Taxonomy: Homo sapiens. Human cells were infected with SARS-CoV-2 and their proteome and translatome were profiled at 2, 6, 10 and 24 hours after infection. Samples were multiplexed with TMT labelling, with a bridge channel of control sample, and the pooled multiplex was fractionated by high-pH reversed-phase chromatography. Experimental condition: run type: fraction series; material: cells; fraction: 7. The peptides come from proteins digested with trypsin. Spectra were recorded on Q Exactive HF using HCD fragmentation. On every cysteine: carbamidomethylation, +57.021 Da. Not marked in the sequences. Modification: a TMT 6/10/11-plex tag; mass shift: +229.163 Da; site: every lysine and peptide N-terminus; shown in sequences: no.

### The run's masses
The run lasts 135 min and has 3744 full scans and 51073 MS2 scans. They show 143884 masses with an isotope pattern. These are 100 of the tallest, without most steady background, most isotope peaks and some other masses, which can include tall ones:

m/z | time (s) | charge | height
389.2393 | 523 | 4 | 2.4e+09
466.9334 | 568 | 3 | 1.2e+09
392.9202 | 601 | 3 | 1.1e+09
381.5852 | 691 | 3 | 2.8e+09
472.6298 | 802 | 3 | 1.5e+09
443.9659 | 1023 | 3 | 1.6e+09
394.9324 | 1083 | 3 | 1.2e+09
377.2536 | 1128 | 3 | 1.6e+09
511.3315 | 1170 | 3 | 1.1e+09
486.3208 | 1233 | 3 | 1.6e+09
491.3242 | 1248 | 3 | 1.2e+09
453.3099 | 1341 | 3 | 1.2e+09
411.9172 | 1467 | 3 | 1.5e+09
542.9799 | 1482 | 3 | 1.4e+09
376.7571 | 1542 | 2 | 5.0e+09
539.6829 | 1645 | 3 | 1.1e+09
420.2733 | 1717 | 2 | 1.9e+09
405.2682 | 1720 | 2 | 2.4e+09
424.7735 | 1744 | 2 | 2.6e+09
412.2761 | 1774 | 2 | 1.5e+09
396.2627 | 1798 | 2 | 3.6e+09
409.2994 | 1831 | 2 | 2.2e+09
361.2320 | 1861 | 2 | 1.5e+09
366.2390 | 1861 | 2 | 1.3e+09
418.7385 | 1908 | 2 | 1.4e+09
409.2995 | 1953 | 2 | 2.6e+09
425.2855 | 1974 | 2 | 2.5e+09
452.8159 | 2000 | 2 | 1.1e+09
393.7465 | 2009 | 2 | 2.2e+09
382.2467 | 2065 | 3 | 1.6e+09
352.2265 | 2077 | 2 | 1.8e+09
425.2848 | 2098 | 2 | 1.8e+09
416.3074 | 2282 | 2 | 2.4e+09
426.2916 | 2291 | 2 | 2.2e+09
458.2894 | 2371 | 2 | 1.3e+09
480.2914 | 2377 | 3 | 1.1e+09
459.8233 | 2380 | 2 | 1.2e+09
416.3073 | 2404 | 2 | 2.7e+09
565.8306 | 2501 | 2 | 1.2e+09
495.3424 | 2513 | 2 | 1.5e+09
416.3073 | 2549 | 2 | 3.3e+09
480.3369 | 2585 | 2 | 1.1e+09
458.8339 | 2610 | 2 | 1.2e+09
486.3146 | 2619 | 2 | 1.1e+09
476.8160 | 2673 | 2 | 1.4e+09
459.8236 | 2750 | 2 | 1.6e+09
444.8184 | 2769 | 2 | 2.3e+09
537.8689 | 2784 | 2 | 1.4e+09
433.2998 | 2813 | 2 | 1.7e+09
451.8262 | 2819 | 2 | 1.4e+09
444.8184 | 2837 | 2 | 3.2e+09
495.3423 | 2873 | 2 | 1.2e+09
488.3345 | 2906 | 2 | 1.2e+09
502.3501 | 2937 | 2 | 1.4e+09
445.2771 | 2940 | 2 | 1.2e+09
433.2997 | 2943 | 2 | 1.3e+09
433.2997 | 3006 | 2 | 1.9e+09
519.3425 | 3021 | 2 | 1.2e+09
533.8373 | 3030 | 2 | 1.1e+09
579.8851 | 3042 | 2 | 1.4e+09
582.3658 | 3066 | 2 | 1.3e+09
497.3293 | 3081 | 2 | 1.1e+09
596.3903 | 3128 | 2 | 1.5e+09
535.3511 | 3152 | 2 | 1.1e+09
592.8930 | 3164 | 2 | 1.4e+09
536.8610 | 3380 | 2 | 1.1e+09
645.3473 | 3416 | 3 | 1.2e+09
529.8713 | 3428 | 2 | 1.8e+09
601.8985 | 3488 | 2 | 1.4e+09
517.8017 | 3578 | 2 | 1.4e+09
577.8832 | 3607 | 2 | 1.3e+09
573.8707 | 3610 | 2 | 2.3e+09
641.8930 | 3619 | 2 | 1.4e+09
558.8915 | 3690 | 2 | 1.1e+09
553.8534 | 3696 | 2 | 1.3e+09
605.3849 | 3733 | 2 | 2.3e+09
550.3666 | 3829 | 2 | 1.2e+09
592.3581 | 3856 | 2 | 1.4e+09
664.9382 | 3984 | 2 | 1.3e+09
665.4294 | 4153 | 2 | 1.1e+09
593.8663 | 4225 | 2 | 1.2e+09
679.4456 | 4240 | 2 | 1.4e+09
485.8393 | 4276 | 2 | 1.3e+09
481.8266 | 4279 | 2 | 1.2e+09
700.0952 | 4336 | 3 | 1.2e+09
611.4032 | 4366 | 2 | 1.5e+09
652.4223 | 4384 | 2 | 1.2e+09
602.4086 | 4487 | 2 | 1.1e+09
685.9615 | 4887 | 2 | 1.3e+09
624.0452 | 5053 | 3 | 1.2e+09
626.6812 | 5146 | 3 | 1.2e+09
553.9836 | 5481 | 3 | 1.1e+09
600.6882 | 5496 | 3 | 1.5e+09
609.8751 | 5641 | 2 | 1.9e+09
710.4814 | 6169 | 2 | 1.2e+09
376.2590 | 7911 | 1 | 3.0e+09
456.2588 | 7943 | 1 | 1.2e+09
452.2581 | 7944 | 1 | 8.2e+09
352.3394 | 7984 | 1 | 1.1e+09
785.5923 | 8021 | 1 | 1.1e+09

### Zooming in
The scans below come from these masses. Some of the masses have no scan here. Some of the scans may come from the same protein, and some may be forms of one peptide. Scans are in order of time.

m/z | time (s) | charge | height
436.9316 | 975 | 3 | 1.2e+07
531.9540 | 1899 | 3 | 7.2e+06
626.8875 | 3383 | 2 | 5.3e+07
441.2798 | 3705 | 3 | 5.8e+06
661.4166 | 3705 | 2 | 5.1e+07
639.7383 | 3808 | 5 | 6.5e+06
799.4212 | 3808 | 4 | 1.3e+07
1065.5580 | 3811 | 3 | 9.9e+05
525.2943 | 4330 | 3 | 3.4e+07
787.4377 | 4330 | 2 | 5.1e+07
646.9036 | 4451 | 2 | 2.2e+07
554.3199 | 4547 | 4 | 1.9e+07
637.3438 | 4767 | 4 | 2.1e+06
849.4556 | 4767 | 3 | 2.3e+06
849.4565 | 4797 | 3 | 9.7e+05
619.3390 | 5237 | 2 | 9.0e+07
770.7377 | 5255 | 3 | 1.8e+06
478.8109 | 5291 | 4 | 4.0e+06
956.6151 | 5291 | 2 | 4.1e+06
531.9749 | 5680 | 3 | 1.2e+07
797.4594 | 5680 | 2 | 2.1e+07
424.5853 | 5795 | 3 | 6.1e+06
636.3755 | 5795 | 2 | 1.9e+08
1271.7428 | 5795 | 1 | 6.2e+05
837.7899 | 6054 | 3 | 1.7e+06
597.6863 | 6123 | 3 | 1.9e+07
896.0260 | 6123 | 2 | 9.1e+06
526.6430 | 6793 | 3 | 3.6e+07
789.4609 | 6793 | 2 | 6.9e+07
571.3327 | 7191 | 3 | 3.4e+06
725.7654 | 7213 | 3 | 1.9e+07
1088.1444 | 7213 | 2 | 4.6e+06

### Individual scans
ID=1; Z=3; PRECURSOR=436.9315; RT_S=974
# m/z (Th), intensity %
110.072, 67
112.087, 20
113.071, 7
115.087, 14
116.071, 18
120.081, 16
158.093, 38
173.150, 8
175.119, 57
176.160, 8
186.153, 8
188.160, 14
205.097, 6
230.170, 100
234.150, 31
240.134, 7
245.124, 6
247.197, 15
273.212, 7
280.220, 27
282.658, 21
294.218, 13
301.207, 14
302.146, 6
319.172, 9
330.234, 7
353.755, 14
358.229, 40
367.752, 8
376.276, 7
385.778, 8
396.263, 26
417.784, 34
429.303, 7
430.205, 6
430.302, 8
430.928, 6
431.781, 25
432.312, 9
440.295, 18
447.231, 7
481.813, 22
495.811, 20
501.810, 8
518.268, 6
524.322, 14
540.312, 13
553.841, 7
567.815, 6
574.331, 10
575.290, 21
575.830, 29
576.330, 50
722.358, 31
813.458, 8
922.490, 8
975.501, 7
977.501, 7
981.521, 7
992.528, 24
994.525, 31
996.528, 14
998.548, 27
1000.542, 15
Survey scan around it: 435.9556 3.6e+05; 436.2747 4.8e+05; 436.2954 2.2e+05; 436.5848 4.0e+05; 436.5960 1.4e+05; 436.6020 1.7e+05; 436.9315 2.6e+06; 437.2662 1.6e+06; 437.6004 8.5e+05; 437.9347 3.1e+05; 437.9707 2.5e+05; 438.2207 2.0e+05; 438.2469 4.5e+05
Peak identities: [(112.087, "immonium R-NH3"), (120.081, "immonium F"), (158.093, "y1-NH3"), (175.119, "y1"), (230.170, "cleaved tag"), (245.124, "y2-NH3"), (294.218, "b1(2+)"), (302.146, "y3-NH3"), (319.172, "y3"), (367.752, "b2(2+)"), (396.263, "b3(2+)"), (430.205, "y4-NH3"), (430.928, "prec-H2O(3+)"), (431.781, "b4(2+)"), (447.231, "y4"), (495.811, "b5(2+)"), (518.268, "y5"), (524.322, "b6(2+)"), (575.290, "y6"), (722.358, "y7")]
Best candidate: KFGAQGSR
Estimated probability: 99%
Alternatives: none

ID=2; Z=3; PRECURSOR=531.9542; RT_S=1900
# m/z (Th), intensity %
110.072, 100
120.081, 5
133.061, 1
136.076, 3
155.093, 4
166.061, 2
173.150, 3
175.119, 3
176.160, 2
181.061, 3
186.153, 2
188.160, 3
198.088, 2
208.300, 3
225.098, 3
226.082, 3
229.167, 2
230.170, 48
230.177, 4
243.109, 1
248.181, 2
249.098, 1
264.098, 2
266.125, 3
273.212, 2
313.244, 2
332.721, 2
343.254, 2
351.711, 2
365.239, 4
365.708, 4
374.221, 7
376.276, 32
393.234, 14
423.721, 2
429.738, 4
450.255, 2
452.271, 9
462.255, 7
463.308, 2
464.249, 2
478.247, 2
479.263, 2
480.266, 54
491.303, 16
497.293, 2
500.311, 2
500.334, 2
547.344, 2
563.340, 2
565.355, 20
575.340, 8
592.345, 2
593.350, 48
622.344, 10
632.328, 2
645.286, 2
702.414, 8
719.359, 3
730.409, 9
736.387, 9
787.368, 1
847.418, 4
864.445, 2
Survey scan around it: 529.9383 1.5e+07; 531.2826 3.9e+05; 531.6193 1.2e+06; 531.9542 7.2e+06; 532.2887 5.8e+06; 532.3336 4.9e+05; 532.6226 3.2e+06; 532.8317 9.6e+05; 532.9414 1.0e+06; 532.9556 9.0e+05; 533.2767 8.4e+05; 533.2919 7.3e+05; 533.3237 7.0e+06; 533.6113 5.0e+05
Peak identities: [(110.072, "immonium H"), (136.076, "immonium Y"), (230.170, "cleaved tag"), (243.109, "internal QN"), (266.125, "internal HQ"), (365.239, "a1"), (365.708, "b4(2+)"), (376.276, "y1"), (393.234, "b1"), (423.721, "y5-H2O(2+)"), (429.738, "b5(2+)"), (452.271, "a2"), (462.255, "b2-H2O"), (478.247, "b6-NH3(2+)"), (480.266, "b2"), (491.303, "y2"), (565.355, "a3"), (575.340, "b3-H2O"), (593.350, "b3"), (622.344, "y3"), (702.414, "a4"), (719.359, "y4-NH3"), (730.409, "b4"), (736.387, "y4"), (847.418, "y5-NH3"), (864.445, "y5")]
Best candidate: YSLHQNMDK
Estimated probability: 99%
Alternatives: none

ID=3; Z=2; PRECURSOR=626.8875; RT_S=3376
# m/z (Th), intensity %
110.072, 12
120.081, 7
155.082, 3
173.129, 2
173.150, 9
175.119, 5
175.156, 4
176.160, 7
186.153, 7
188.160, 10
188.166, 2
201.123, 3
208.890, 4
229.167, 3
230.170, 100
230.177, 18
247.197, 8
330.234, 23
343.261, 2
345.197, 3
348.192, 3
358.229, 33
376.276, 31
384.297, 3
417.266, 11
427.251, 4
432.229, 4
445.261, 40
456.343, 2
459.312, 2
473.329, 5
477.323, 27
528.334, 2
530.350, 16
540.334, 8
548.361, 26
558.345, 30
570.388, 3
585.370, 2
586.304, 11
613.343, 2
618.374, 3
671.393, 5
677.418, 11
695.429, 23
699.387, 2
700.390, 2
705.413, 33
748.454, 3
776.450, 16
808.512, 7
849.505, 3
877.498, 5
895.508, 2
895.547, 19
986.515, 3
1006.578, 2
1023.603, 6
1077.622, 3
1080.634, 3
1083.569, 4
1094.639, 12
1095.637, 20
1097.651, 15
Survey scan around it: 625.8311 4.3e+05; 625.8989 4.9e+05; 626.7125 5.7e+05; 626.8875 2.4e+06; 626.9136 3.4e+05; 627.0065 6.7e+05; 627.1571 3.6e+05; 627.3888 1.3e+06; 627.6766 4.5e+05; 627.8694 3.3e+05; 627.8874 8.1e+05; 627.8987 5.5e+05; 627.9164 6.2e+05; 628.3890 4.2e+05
Peak identities: [(120.081, "immonium F"), (173.129, "internal SL-CO"), (201.123, "internal SL"), (230.170, "cleaved tag"), (330.234, "a1"), (348.192, "internal SLF"), (358.229, "b1"), (376.276, "y1"), (417.266, "a2"), (427.251, "b2-H2O"), (445.261, "b2"), (459.312, "y2-H2O"), (477.323, "y2"), (530.350, "a3"), (540.334, "b3-H2O"), (548.361, "y3"), (558.345, "b3"), (618.374, "prec-NH3(2+)"), (677.418, "y4-H2O"), (695.429, "y4"), (705.413, "b4"), (748.454, "a5"), (776.450, "b5"), (808.512, "y5"), (849.505, "a6"), (877.498, "b6"), (895.547, "y6")]
Best candidate: QSLFATK
Estimated probability: 99%
Alternatives: none

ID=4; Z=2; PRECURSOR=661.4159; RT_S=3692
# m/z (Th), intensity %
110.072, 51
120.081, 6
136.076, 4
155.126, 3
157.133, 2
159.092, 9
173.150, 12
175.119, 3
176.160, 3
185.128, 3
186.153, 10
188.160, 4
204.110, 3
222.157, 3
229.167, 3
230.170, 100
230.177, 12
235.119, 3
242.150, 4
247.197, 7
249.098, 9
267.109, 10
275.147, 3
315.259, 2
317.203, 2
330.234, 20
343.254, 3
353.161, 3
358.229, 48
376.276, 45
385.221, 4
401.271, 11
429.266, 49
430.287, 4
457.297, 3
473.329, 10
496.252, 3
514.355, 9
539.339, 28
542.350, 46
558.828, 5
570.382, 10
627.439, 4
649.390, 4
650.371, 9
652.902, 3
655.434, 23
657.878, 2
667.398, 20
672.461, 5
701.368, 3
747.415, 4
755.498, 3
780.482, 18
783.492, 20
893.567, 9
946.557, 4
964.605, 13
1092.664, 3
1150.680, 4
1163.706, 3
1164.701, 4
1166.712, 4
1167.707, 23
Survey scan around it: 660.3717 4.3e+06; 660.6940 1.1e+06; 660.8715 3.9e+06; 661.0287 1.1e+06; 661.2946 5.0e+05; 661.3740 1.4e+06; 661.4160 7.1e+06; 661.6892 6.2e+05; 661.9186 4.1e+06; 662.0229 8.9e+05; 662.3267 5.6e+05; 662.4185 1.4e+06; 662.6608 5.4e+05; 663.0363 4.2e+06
Peak identities: [(136.076, "immonium Y"), (157.133, "internal AL-CO"), (185.128, "internal AL"), (230.170, "cleaved tag"), (242.150, "internal LQ"), (330.234, "a1"), (358.229, "b1"), (376.276, "y1"), (401.271, "a2"), (429.266, "b2"), (514.355, "a3"), (539.339, "y2"), (542.350, "b3"), (627.439, "a4"), (649.390, "y3-H2O"), (650.371, "y3-NH3"), (652.902, "prec-NH3(2+)"), (655.434, "b4"), (667.398, "y3"), (755.498, "a5"), (780.482, "y4"), (783.492, "b5"), (893.567, "y5"), (946.557, "b6"), (964.605, "y6")]
Best candidate: QALLQYK
Estimated probability: 99%
Alternatives: none

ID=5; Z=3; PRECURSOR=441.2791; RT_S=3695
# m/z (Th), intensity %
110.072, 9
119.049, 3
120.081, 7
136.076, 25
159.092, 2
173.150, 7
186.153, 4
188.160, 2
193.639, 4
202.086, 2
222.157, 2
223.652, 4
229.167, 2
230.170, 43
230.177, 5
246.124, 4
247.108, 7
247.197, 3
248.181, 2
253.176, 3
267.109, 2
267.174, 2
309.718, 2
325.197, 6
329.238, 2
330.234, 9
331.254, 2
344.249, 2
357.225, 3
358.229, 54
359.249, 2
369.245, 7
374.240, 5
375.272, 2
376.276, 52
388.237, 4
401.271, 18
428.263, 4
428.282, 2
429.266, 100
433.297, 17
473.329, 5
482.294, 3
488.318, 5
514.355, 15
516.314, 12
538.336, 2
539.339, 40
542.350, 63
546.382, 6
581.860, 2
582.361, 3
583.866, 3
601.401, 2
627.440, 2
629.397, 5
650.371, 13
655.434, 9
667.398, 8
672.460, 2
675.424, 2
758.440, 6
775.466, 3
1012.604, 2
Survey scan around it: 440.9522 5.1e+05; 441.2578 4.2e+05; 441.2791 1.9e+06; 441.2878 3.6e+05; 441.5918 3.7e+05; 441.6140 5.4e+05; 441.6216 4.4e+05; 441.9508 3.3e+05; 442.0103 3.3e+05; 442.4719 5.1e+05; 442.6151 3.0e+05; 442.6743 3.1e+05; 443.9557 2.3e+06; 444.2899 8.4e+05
The same neutral mass as scan 4, in a different charge state and at about the same time. Shared peaks include scan 4's b1, b2, b3, b4, y1, y2 and y3.
Peak identities: [(136.076, "immonium Y"), (230.170, "cleaved tag"), (330.234, "a1"), (358.229, "b1"), (359.249, "y1-NH3"), (376.276, "y1"), (401.271, "a2"), (429.266, "b2"), (514.355, "a3"), (539.339, "y2"), (542.350, "b3"), (627.440, "a4"), (650.371, "y3-NH3"), (655.434, "b4"), (667.398, "y3")]
Best candidate: QALLQYK
Estimated probability: 99%
Alternatives: none

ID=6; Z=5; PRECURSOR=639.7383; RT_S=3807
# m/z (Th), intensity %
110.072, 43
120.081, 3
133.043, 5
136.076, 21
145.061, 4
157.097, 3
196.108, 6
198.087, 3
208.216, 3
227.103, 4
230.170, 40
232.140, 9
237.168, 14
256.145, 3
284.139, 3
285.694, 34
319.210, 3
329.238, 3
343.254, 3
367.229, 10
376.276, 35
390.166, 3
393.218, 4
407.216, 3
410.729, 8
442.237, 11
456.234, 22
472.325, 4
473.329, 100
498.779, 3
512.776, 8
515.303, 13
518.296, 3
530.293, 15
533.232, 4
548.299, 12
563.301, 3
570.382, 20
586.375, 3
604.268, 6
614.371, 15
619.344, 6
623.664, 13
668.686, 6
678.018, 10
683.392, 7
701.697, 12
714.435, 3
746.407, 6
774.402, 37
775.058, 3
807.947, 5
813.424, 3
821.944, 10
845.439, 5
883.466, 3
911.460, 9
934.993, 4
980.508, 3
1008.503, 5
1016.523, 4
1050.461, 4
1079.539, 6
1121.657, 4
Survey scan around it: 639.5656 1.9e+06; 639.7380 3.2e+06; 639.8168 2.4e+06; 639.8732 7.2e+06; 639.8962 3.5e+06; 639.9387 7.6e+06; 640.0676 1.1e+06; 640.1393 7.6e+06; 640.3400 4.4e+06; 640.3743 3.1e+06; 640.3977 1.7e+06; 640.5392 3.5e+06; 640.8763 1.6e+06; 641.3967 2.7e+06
Peak identities: [(110.072, "immonium H"), (133.043, "immonium C(cam)"), (136.076, "immonium Y"), (145.061, "internal GS"), (227.103, "internal PE"), (230.170, "cleaved tag"), (237.168, "y2(2+)"), (285.694, "y3(2+)"), (329.238, "b1"), (376.276, "y1"), (390.166, "internal PEY"), (456.234, "b6(2+)"), (473.329, "y2"), (512.776, "b7(2+)"), (515.303, "b3"), (518.296, "internal CK"), (548.299, "b10(3+)"), (563.301, "b8(2+)"), (570.382, "y3"), (586.375, "a4"), (614.371, "b4"), (619.344, "internal TCK"), (623.664, "b12(3+)"), (678.018, "b13(3+)"), (701.697, "b14(3+)"), (714.435, "y5"), (746.407, "a5"), (774.402, "b5"), (775.058, "b16(3+)"), (813.424, "b10-NH3(2+)"), (821.944, "b10(2+)"), (883.466, "a6"), (911.460, "b6"), (934.993, "b12(2+)"), (1016.523, "b13(2+)")]
Best candidate: VGEVCHITCKPEYAYGSAGSPPK
Estimated probability: 99%
Alternatives: none

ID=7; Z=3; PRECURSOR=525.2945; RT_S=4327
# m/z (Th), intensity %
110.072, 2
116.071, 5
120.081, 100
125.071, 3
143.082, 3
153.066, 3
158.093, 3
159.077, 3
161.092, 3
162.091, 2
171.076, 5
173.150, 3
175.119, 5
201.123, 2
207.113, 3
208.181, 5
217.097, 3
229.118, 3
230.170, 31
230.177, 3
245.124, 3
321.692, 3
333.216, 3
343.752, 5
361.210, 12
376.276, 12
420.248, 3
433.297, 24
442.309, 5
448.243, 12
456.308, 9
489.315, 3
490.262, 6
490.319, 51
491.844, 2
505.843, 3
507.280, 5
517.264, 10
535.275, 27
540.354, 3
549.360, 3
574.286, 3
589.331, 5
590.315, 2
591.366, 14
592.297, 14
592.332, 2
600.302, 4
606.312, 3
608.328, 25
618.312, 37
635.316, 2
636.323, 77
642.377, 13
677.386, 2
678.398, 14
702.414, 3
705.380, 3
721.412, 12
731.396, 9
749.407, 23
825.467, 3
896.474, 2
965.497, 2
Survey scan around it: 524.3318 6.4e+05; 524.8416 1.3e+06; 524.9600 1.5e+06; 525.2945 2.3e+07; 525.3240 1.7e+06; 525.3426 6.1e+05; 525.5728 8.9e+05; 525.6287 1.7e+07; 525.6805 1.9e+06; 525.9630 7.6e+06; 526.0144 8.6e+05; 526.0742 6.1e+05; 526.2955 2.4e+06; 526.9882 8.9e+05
Peak identities: [(120.081, "immonium F"), (159.077, "internal TG"), (230.170, "cleaved tag"), (333.216, "a1"), (361.210, "b1"), (376.276, "y1"), (420.248, "a2"), (433.297, "y2"), (448.243, "b2"), (490.319, "y3"), (507.280, "a3"), (517.264, "b3-H2O"), (535.275, "b3"), (591.366, "y4"), (608.328, "a4"), (618.312, "b4-H2O"), (636.323, "b4"), (678.398, "y5"), (721.412, "a5"), (731.396, "b5-H2O"), (749.407, "b5"), (825.467, "y6"), (896.474, "b6"), (965.497, "b7-H2O")]
Best candidate: MSSTIFSTGGK
Estimated probability: 99%
Alternatives: none

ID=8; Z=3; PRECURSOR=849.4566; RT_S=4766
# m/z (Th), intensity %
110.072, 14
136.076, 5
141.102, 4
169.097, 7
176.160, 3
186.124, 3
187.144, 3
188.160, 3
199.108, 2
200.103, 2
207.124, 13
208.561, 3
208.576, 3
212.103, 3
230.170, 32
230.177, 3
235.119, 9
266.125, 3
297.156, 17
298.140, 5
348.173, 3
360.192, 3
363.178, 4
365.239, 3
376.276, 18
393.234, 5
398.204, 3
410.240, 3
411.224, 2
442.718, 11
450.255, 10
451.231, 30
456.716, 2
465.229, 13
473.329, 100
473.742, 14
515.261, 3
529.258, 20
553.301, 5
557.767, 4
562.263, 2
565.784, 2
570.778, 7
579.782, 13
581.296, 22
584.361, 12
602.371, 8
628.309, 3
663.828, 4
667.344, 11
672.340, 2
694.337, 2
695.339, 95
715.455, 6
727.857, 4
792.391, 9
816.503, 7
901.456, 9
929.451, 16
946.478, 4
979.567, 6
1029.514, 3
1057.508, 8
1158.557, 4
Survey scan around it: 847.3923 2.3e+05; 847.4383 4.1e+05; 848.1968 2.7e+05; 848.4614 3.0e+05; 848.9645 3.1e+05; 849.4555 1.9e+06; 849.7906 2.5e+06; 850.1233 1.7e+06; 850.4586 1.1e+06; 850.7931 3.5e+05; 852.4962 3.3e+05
Peak identities: [(110.072, "immonium H"), (136.076, "immonium Y"), (141.102, "internal PA-CO"), (169.097, "internal PA"), (199.108, "internal TP"), (200.103, "internal AQ"), (207.124, "internal PH-CO"), (212.103, "internal NP"), (230.170, "cleaved tag"), (235.119, "internal PH"), (266.125, "internal HQ"), (297.156, "internal PAQ"), (363.178, "internal PHQ"), (365.239, "a1"), (376.276, "y1"), (393.234, "b1"), (398.204, "internal QTPA"), (410.240, "internal PAQL"), (450.255, "b2"), (456.716, "b6-NH3(2+)"), (465.229, "b6(2+)"), (473.329, "y2"), (529.258, "b7(2+)"), (553.301, "a3"), (570.778, "b8-H2O(2+)"), (579.782, "b8(2+)"), (581.296, "b3"), (584.361, "y3-H2O"), (602.371, "y3"), (628.309, "b9(2+)"), (663.828, "b10(2+)"), (667.344, "a4"), (695.339, "b4"), (715.455, "y4"), (727.857, "b11(2+)"), (792.391, "b5"), (816.503, "y5"), (901.456, "a6"), (929.451, "b6"), (979.567, "y6"), (1029.514, "a7"), (1057.508, "b7"), (1158.557, "b8")]
Best candidate: YGMNPHQTPAQLYTLQ[+0.9840]PK
Estimated probability: 99%
Alternatives: none

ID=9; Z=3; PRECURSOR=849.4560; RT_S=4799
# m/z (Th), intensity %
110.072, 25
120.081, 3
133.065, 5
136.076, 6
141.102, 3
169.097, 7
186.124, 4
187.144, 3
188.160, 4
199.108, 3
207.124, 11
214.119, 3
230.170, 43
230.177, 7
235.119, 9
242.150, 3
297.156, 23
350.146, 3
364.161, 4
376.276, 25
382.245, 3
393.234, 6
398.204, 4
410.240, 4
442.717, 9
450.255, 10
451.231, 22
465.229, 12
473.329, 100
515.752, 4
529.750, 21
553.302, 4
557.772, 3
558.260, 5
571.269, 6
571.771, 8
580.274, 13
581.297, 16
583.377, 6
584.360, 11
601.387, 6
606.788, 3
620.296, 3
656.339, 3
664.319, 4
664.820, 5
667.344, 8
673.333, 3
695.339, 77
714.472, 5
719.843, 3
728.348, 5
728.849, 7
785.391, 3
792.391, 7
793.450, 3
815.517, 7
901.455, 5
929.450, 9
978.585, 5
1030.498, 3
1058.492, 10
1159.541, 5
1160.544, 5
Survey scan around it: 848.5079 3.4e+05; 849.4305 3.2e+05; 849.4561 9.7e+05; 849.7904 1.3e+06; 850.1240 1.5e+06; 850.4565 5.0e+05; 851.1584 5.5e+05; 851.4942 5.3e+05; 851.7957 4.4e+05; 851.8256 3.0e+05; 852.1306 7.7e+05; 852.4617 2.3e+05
The same precursor as scan 8. A modification may sit on another residue here, which would move the fragments between the two sites. The peaks in common include that scan's b2, b3, b4, b5, b6, b6(2+), y1 and y2.
Peak identities: [(110.072, "immonium H"), (136.076, "immonium Y"), (141.102, "internal PA-CO"), (169.097, "internal PA"), (199.108, "internal TP"), (207.124, "internal PH-CO"), (230.170, "cleaved tag"), (235.119, "internal PH"), (242.150, "internal QL"), (297.156, "internal PAQ"), (364.161, "internal PHQ[+0.9840]"), (376.276, "y1"), (393.234, "b1"), (398.204, "internal TPAQ"), (410.240, "internal PAQL"), (450.255, "b2"), (465.229, "b6(2+)"), (473.329, "y2"), (529.750, "b7(2+)"), (553.302, "a3"), (571.269, "b8-H2O(2+)"), (571.771, "b8-H2O(2+)+i"), (580.274, "b8(2+)"), (581.297, "b3"), (583.377, "y3-H2O"), (584.360, "y3-NH3"), (601.387, "y3"), (664.319, "b10(2+)"), (664.820, "b10(2+)+i"), (667.344, "a4"), (695.339, "b4"), (714.472, "y4"), (728.348, "b11(2+)"), (728.849, "b11(2+)+i"), (792.391, "b5"), (815.517, "y5"), (901.455, "a6"), (929.450, "b6"), (978.585, "y6"), (1030.498, "a7"), (1058.492, "b7"), (1159.541, "b8"), (1160.544, "b8+i")]
Best candidate: YGMNPHQ[+0.9840]TPAQLYTLQPK
Estimated probability: 99%
Alternatives: none

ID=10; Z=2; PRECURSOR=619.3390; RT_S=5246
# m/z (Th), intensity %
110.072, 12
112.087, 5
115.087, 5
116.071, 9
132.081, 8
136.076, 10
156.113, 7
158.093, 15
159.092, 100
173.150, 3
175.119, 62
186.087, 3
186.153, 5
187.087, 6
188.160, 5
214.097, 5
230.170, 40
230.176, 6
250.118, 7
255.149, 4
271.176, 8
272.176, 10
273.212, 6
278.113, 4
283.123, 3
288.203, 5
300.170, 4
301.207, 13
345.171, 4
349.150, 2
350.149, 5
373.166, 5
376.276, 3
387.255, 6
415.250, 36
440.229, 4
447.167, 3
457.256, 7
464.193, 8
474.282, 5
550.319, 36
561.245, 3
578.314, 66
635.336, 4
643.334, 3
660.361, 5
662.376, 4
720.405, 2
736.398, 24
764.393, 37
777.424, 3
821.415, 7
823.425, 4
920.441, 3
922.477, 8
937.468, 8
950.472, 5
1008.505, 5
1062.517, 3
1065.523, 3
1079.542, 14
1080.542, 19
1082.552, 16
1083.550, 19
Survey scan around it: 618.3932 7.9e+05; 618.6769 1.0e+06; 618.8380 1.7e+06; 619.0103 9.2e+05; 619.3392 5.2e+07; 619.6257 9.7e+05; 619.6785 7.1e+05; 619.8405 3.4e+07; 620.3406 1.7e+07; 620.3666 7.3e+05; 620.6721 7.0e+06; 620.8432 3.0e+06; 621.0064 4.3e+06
Peak identities: [(112.087, "immonium R-NH3"), (136.076, "immonium Y"), (158.093, "y1-NH3"), (159.092, "immonium W"), (175.119, "y1"), (230.170, "cleaved tag"), (250.118, "internal NY-CO"), (271.176, "y2-NH3"), (272.176, "internal WL-CO"), (273.212, "a1"), (278.113, "internal NY"), (288.203, "y2"), (300.170, "internal WL"), (301.207, "b1"), (345.171, "internal WW-CO"), (350.149, "internal YW"), (373.166, "internal WW"), (387.255, "a2"), (415.250, "b2"), (457.256, "y3-NH3"), (464.193, "internal NYW"), (474.282, "y3"), (550.319, "a3"), (578.314, "b3"), (643.334, "y4-NH3"), (660.361, "y4"), (736.398, "a4"), (764.393, "b4"), (823.425, "y5"), (920.441, "y6-NH3"), (922.477, "a5"), (937.468, "y6"), (950.472, "b5")]
Best candidate: ANYWWLR
Estimated probability: 99%
Alternatives: none

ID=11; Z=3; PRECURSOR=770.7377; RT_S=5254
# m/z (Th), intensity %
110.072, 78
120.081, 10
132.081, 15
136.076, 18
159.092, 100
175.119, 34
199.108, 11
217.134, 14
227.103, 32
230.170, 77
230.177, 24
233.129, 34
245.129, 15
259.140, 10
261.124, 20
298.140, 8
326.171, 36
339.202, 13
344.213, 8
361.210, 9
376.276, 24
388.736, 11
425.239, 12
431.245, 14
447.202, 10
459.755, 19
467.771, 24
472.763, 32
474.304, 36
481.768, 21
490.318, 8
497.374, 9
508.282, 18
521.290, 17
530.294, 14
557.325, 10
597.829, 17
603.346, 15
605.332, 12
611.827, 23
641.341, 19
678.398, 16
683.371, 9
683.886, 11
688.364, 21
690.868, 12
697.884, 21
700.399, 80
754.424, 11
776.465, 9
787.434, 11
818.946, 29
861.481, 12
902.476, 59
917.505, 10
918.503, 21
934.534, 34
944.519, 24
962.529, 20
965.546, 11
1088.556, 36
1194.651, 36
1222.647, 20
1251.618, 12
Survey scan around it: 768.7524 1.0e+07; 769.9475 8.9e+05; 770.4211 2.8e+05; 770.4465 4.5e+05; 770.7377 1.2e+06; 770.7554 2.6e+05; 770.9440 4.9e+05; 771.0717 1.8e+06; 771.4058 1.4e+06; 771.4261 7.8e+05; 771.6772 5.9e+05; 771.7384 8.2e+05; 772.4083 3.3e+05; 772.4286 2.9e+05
Peak identities: [(136.076, "immonium Y"), (159.092, "immonium W"), (175.119, "y1"), (199.108, "internal TP"), (227.103, "internal PE"), (230.170, "cleaved tag"), (233.129, "internal PY-CO"), (259.140, "y2-NH3"), (261.124, "internal PY"), (298.140, "internal APE"), (326.171, "internal PEV"), (425.239, "internal PEVV"), (431.245, "b6(2+)"), (447.202, "internal PYW"), (472.763, "b7-H2O(2+)"), (474.304, "y4"), (481.768, "b7(2+)"), (521.290, "b8-H2O(2+)"), (530.294, "b8(2+)"), (557.325, "b3-NH3"), (603.346, "y5"), (611.827, "b9(2+)"), (683.371, "y6-NH3"), (688.364, "b4-NH3"), (700.399, "y6"), (787.434, "b5-NH3"), (861.481, "b6"), (902.476, "y8"), (934.534, "a7"), (944.519, "b7-H2O"), (962.529, "b7"), (1088.556, "y9"), (1194.651, "a9"), (1222.647, "b9"), (1251.618, "y10")]
Best candidate: RSTMVGTPYWMAPEVVTR
Estimated probability: 99%
Alternatives: none

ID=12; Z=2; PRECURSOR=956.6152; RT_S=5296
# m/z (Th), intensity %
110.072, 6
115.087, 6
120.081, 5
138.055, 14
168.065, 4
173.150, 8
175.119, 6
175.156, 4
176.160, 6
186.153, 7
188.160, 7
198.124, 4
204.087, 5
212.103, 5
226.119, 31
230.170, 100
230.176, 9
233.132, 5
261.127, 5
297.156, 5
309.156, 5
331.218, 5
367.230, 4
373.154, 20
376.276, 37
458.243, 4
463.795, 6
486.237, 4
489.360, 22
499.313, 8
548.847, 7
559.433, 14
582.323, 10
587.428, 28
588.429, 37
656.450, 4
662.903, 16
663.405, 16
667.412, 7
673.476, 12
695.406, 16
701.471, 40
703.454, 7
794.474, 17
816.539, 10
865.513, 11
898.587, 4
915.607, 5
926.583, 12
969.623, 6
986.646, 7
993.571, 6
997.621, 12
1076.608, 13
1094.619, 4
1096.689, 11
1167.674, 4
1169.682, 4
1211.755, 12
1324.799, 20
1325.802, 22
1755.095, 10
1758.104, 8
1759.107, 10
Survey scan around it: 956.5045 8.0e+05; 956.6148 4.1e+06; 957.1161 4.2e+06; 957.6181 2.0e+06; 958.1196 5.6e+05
Peak identities: [(198.124, "internal PQ-CO"), (212.103, "internal NP"), (226.119, "internal PQ"), (230.170, "cleaved tag"), (297.156, "internal PQA"), (376.276, "y1"), (489.360, "y2"), (499.313, "b5(2+)"), (548.847, "b6(2+)"), (559.433, "a1"), (587.428, "b1"), (588.429, "y3"), (662.903, "b8(2+)"), (663.405, "y10(2+)"), (673.476, "a2"), (701.471, "b2"), (703.454, "y4"), (816.539, "y5"), (898.587, "y6-NH3"), (915.607, "y6"), (926.583, "b4"), (969.623, "y7-NH3"), (986.646, "y7"), (997.621, "b5"), (1096.689, "b6"), (1211.755, "y9"), (1324.799, "b8"), (1325.802, "y10")]
Best candidate: KNPQAVLDVLK
Estimated probability: 99%
Alternatives: none

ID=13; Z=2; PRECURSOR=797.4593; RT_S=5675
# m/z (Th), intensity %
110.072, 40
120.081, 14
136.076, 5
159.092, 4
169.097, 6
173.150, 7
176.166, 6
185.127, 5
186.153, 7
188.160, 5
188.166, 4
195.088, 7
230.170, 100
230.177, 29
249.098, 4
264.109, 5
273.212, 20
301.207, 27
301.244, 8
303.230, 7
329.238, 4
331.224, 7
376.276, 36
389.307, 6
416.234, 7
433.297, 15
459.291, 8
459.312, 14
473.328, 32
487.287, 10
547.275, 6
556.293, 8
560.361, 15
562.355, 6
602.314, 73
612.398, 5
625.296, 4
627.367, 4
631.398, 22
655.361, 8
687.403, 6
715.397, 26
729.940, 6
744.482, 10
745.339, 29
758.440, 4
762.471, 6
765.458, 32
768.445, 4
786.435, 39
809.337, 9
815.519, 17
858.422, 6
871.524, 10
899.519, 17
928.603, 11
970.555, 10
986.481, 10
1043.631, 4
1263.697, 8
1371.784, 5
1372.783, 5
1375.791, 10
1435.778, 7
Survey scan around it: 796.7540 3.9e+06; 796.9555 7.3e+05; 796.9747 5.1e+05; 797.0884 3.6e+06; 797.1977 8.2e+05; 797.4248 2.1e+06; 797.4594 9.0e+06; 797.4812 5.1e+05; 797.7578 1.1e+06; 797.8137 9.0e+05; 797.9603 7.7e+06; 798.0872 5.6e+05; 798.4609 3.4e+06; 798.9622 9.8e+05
Peak identities: [(159.092, "immonium W"), (230.170, "cleaved tag"), (273.212, "a1"), (301.207, "b1"), (376.276, "y1"), (459.291, "a2"), (459.312, "y2-CH4SO"), (487.287, "b2"), (560.361, "y3-CH4SO"), (602.314, "b3"), (631.398, "y4-CH4SO"), (687.403, "a4"), (715.397, "b4"), (744.482, "y5-CH4SO"), (758.440, "a5"), (765.458, "prec-CH4SO(2+)"), (786.435, "b5"), (815.519, "y6-CH4SO"), (871.524, "a6"), (899.519, "b6"), (928.603, "y7-CH4SO"), (970.555, "b7"), (1043.631, "y8-CH4SO")]
Best candidate: AWDIAIATM[+15.9949]K
Estimated probability: 99%
Alternatives: none

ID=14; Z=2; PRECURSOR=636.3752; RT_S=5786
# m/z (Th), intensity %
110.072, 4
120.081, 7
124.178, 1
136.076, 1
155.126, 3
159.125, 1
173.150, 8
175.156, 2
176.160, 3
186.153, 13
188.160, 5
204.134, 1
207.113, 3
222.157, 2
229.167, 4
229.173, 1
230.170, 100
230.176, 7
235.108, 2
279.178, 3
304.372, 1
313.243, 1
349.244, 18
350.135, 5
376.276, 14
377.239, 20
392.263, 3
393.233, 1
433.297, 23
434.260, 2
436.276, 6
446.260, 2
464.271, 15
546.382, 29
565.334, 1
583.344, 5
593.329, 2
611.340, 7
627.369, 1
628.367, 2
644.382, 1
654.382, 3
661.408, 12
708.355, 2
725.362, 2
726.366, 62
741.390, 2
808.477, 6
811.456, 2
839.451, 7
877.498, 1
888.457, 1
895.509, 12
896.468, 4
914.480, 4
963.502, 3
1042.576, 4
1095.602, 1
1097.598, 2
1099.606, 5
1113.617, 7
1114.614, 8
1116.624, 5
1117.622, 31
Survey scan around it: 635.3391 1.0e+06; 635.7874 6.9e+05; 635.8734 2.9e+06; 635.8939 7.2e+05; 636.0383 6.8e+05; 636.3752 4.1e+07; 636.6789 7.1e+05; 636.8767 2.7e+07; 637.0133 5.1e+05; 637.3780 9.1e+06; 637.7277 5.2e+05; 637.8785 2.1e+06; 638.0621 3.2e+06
Peak identities: [(120.081, "immonium F"), (207.113, "internal SF-CO"), (230.170, "cleaved tag"), (235.108, "internal SF"), (349.244, "a1"), (350.135, "internal SFD"), (376.276, "y1"), (377.239, "b1"), (433.297, "y2"), (436.276, "a2"), (446.260, "b2-H2O"), (464.271, "b2"), (546.382, "y3"), (583.344, "a3"), (593.329, "b3-H2O"), (611.340, "b3"), (627.369, "prec-H2O(2+)"), (644.382, "y4-NH3"), (661.408, "y4"), (708.355, "b4-H2O"), (726.366, "b4"), (808.477, "y5"), (811.456, "a5"), (839.451, "b5"), (877.498, "y6-H2O"), (895.509, "y6"), (896.468, "b6")]
Best candidate: FSFDLGK
Estimated probability: 99%
Alternatives: none

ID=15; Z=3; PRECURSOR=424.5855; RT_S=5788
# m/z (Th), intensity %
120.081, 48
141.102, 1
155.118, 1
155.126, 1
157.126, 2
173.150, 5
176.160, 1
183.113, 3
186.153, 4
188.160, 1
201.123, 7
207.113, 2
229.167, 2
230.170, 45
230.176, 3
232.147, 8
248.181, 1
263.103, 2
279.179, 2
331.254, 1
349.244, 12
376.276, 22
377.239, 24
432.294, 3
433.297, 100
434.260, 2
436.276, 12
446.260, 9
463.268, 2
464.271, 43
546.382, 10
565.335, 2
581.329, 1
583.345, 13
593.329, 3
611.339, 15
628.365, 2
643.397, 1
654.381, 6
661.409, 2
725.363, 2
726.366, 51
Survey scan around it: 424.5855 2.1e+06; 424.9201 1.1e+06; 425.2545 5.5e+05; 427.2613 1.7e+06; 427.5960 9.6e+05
The same neutral mass as scan 14, at another charge and at about the same time. Recurring here: that scan's b1, b2, b3, b4, y1, y2, y3 and y4.
Peak identities: [(120.081, "immonium F"), (230.170, "cleaved tag"), (263.103, "internal FD"), (349.244, "a1"), (376.276, "y1"), (377.239, "b1"), (433.297, "y2"), (436.276, "a2"), (446.260, "b2-H2O"), (464.271, "b2"), (546.382, "y3"), (583.345, "a3"), (593.329, "b3-H2O"), (611.339, "b3"), (643.397, "y4-H2O"), (661.409, "y4"), (726.366, "b4")]
Best candidate: FSFDLGK
Estimated probability: 99%
Alternatives: none

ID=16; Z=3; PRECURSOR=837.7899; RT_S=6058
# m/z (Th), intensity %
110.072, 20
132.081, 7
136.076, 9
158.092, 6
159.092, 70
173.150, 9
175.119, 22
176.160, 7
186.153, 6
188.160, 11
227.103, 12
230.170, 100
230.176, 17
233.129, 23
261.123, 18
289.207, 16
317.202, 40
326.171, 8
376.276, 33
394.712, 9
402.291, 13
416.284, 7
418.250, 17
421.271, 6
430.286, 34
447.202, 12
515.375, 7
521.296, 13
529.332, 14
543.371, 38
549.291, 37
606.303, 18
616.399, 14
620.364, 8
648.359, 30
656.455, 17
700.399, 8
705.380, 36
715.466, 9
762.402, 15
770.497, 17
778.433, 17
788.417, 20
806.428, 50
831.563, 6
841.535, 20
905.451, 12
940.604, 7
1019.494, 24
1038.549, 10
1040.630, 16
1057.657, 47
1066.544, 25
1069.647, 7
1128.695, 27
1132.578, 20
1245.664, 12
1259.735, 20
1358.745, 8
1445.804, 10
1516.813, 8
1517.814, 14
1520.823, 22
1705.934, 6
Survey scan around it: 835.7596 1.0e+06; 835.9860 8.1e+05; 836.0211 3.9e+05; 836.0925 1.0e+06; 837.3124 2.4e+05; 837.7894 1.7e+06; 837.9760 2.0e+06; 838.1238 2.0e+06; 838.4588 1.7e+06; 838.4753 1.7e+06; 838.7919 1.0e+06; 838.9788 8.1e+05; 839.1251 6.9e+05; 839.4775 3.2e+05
Peak identities: [(136.076, "immonium Y"), (159.092, "immonium W"), (227.103, "internal PE"), (230.170, "cleaved tag"), (233.129, "internal PY-CO"), (261.123, "internal PY"), (289.207, "a1"), (317.202, "b1"), (326.171, "internal PEV"), (376.276, "y1"), (416.284, "y5(2+)"), (418.250, "b2"), (447.202, "internal PYW"), (521.296, "a3"), (529.332, "y7(2+)"), (549.291, "b3"), (616.399, "y3-NH3"), (620.364, "a4"), (648.359, "b4"), (705.380, "b5"), (715.466, "y4-NH3"), (778.433, "a6"), (788.417, "b6-H2O"), (806.428, "b6"), (831.563, "y5"), (1038.549, "y16-H2O(2+)"), (1040.630, "y7-NH3"), (1057.657, "y7"), (1066.544, "b8"), (1128.695, "y8"), (1259.735, "y9"), (1445.804, "y10"), (1705.934, "y12")]
Best candidate: STMVGTPYWMAPEVVTRK
Estimated probability: 99%
Alternatives: none
Probable co-eluting peptide: SLLINAVEASCIR/2 at m/z 837.98, with y1 175.119, b2 430.286, b3 543.371, y5 606.303, b4 656.455, b5 770.497, b6 841.535, y8 905.451, b7 940.604, y9 1019.494, b8 1069.647, y10 1132.578, y11 1245.664, y12 1358.745

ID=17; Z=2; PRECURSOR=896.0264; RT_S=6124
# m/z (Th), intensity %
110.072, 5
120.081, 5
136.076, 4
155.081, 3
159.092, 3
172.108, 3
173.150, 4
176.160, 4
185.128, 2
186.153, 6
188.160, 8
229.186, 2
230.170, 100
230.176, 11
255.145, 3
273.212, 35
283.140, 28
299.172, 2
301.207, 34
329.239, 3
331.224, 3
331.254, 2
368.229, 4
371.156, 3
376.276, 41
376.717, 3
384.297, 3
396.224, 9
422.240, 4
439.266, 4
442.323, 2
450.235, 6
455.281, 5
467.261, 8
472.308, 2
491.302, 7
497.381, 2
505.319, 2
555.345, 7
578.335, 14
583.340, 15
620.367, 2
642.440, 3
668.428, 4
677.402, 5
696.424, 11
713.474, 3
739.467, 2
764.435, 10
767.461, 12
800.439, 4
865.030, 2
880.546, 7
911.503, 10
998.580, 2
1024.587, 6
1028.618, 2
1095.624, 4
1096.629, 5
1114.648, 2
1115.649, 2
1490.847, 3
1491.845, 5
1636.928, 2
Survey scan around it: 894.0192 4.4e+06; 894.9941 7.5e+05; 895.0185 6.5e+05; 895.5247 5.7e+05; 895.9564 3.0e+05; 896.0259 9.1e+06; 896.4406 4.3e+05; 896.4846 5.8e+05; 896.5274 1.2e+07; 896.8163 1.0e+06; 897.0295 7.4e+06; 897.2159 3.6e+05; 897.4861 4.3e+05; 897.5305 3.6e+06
Peak identities: [(120.081, "immonium F"), (155.081, "internal PG"), (185.128, "internal LA"), (230.170, "cleaved tag"), (273.212, "a1"), (283.140, "internal PGQ"), (299.172, "internal GQL"), (301.207, "b1"), (376.276, "y1"), (396.224, "internal PGQL"), (455.281, "b3"), (467.261, "internal PGQLA"), (491.302, "y2"), (555.345, "a4"), (578.335, "y3"), (583.340, "b4"), (668.428, "a5"), (677.402, "y4"), (696.424, "b5"), (739.467, "a6"), (764.435, "y5"), (767.461, "b6"), (880.546, "b7"), (911.503, "y6"), (1024.587, "y7"), (1095.624, "y8"), (1096.629, "b9-H2O"), (1114.648, "b9"), (1115.649, "b9+i"), (1490.847, "y12"), (1491.845, "y12+i")]
Best candidate: APGQLALFSVSDK
Estimated probability: 99%
Alternatives: none

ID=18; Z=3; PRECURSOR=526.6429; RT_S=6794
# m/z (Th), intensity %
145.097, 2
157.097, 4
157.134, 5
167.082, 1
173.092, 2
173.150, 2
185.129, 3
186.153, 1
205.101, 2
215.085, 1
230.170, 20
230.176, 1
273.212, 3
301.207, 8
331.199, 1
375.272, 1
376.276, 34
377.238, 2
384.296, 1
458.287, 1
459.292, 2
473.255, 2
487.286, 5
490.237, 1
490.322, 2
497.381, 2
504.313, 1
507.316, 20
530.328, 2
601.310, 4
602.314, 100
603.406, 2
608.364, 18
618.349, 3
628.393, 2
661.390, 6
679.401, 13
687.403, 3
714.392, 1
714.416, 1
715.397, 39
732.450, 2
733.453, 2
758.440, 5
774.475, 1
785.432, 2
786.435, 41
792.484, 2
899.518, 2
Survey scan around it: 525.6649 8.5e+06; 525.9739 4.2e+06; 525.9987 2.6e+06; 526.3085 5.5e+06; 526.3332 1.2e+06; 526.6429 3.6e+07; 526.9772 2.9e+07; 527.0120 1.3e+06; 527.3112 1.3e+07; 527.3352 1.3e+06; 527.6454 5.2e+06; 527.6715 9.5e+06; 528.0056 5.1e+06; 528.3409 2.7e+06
Against scan 13, this peptide measures about 16.00 Da lighter. Recurring here: scan 13's b1, b2, b3, b4, b5, b6 and y1.
Peak identities: [(145.097, "internal AT-CO"), (157.134, "internal IA-CO"), (173.092, "internal AT"), (185.129, "internal IA"), (230.170, "cleaved tag"), (273.212, "a1"), (301.207, "b1"), (331.199, "y4-H2O(2+)"), (376.276, "y1"), (459.292, "a2"), (487.286, "b2"), (507.316, "y2"), (602.314, "b3"), (608.364, "y3"), (661.390, "y4-H2O"), (679.401, "y4"), (687.403, "a4"), (715.397, "b4"), (758.440, "a5"), (774.475, "y5-H2O"), (786.435, "b5"), (792.484, "y5"), (899.518, "b6")]
Best candidate: AWDIAIATMK
Estimated probability: 99%
Alternatives: none

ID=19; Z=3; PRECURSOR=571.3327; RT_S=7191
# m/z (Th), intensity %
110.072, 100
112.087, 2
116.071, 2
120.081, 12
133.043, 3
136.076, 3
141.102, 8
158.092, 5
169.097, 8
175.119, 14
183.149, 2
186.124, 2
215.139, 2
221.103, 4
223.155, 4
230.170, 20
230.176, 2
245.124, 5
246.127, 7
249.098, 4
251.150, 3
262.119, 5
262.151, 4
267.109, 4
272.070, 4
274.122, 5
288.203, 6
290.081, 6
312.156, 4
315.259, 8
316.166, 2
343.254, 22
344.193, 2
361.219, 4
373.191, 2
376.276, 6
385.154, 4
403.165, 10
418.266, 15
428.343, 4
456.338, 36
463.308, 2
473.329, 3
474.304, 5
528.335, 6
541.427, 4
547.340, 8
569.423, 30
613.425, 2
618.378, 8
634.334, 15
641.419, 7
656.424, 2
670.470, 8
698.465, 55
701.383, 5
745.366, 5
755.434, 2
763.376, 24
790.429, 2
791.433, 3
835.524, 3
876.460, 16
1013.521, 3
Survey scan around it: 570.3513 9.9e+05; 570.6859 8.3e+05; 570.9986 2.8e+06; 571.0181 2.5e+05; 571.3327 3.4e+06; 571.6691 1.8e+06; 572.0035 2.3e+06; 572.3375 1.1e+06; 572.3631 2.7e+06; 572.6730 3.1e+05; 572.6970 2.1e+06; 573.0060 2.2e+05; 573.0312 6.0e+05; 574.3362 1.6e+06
Peak identities: no assignments
Best candidate: not identified

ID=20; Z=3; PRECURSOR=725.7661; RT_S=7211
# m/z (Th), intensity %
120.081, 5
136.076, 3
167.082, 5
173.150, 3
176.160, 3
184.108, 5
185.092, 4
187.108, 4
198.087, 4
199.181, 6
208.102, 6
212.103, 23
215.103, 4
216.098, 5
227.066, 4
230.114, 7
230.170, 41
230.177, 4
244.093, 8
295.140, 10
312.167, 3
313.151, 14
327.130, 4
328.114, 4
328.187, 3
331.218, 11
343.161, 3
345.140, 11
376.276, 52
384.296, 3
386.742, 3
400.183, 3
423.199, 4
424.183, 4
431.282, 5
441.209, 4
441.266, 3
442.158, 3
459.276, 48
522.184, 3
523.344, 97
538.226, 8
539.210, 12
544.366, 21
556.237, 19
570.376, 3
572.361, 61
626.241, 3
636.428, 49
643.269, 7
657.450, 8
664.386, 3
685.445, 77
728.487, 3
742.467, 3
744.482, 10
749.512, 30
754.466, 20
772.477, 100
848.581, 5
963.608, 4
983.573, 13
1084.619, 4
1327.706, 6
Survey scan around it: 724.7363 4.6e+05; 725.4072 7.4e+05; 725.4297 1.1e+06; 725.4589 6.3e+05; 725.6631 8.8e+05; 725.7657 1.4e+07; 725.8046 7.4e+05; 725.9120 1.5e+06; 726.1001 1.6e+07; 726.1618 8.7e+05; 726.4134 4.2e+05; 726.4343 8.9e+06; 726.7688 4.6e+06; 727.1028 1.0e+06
Peak identities: [(120.081, "immonium F"), (167.082, "internal SP-H2O"), (184.108, "internal PN-CO"), (185.092, "internal SP"), (187.108, "internal DV-CO"), (198.087, "internal NT-H2O"), (212.103, "internal PN"), (215.103, "internal DV"), (216.098, "internal NT"), (230.114, "internal TQ"), (230.170, "cleaved tag"), (244.093, "internal QD"), (295.140, "internal PNT-H2O"), (313.151, "internal PNT"), (327.130, "internal TQD-H2O"), (328.187, "internal DVL"), (331.218, "b1"), (343.161, "internal QDV"), (345.140, "internal TQD"), (376.276, "y1"), (400.183, "internal SPNT"), (431.282, "a2"), (441.209, "internal PNTQ"), (441.266, "b2-H2O"), (459.276, "b2"), (523.344, "y2"), (544.366, "a3"), (556.237, "internal PNTQD"), (572.361, "b3"), (636.428, "y3"), (657.450, "a4"), (685.445, "b4"), (744.482, "a5"), (749.512, "y4"), (754.466, "b5-H2O"), (772.477, "b5"), (848.581, "y5"), (963.608, "y6"), (983.573, "b7"), (1084.619, "b8"), (1327.706, "b10")]
Best candidate: TQILSPNTQDVLIFK
Estimated probability: 99%
Alternatives: none

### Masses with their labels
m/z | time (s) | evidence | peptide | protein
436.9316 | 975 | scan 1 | KFGAQGSR | GALK2
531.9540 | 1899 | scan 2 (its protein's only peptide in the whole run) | YSLHQNMDK | ABHD6 (rests on one peptide)
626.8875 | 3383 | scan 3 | QSLFATK | GALK2
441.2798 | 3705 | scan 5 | QALLQYK | FKBP4
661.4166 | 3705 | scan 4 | QALLQYK | FKBP4
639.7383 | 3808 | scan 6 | VGEVCHITCKPEYAYGSAGSPPK | FKBP4
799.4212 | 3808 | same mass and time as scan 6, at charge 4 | VGEVCHITCKPEYAYGSAGSPPK | FKBP4
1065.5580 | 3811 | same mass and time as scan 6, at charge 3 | VGEVCHITCKPEYAYGSAGSPPK | FKBP4
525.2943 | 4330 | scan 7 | MSSTIFSTGGK | PAK2
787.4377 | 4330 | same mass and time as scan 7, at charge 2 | MSSTIFSTGGK | PAK2
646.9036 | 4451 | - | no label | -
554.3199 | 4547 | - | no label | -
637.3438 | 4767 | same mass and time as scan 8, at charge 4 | YGMNPHQTPAQLYTLQ[+0.9840]PK | ATIC
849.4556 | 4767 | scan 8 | YGMNPHQTPAQLYTLQ[+0.9840]PK | ATIC
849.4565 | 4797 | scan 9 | YGMNPHQ[+0.9840]TPAQLYTLQPK | ATIC
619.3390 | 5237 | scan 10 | ANYWWLR | ATIC
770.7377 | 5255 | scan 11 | RSTMVGTPYWMAPEVVTR | PAK2 (or a close relative)
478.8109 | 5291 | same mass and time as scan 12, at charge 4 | KNPQAVLDVLK | PAK2 (or a close relative)
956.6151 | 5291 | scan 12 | KNPQAVLDVLK | PAK2 (or a close relative)
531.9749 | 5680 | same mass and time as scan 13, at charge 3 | AWDIAIATM[+15.9949]K | FKBP4
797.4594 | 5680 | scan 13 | AWDIAIATM[+15.9949]K | FKBP4
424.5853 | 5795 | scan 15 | FSFDLGK | FKBP4
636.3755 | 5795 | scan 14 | FSFDLGK | FKBP4
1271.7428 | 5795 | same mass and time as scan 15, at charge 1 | FSFDLGK | FKBP4
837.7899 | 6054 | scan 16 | STMVGTPYWMAPEVVTRK | PAK2 (or a close relative)
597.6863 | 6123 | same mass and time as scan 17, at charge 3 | APGQLALFSVSDK | ATIC
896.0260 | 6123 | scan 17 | APGQLALFSVSDK | ATIC
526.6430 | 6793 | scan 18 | AWDIAIATMK | FKBP4
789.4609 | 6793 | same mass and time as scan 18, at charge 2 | AWDIAIATMK | FKBP4
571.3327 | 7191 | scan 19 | no label | -
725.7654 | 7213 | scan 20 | TQILSPNTQDVLIFK | GALK2
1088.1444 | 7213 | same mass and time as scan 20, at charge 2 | TQILSPNTQDVLIFK | GALK2

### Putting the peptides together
- Scans 1, 3 and 20: 3 peptides of N-acetylgalactosamine kinase (GALK2, Q01415). These scans cover residues 313-327, 391-398 and 441-447 of its 458 residues.
- Scans 4, 5, 6, 13, 14, 15 and 18: 4 peptides of Peptidyl-prolyl cis-trans isomerase FKBP4 (FKBP4, Q02790). These scans cover residues 77-83, 89-121 and 288-294 of its 459 residues.
- Scans 7, 11, 12 and 16: 4 peptides of Serine/threonine-protein kinase PAK 2 (PAK2, Q13177). These scans cover residues 18-28, 118-128 and 400-418 of its 524 residues. 3 of the peptides could also come from a close relative.
- Scans 8, 9, 10 and 17: 3 peptides of Bifunctional purine biosynthesis protein ATIC (ATIC, P31939). These scans cover residues 2-14, 208-225 and 462-468 of its 592 residues.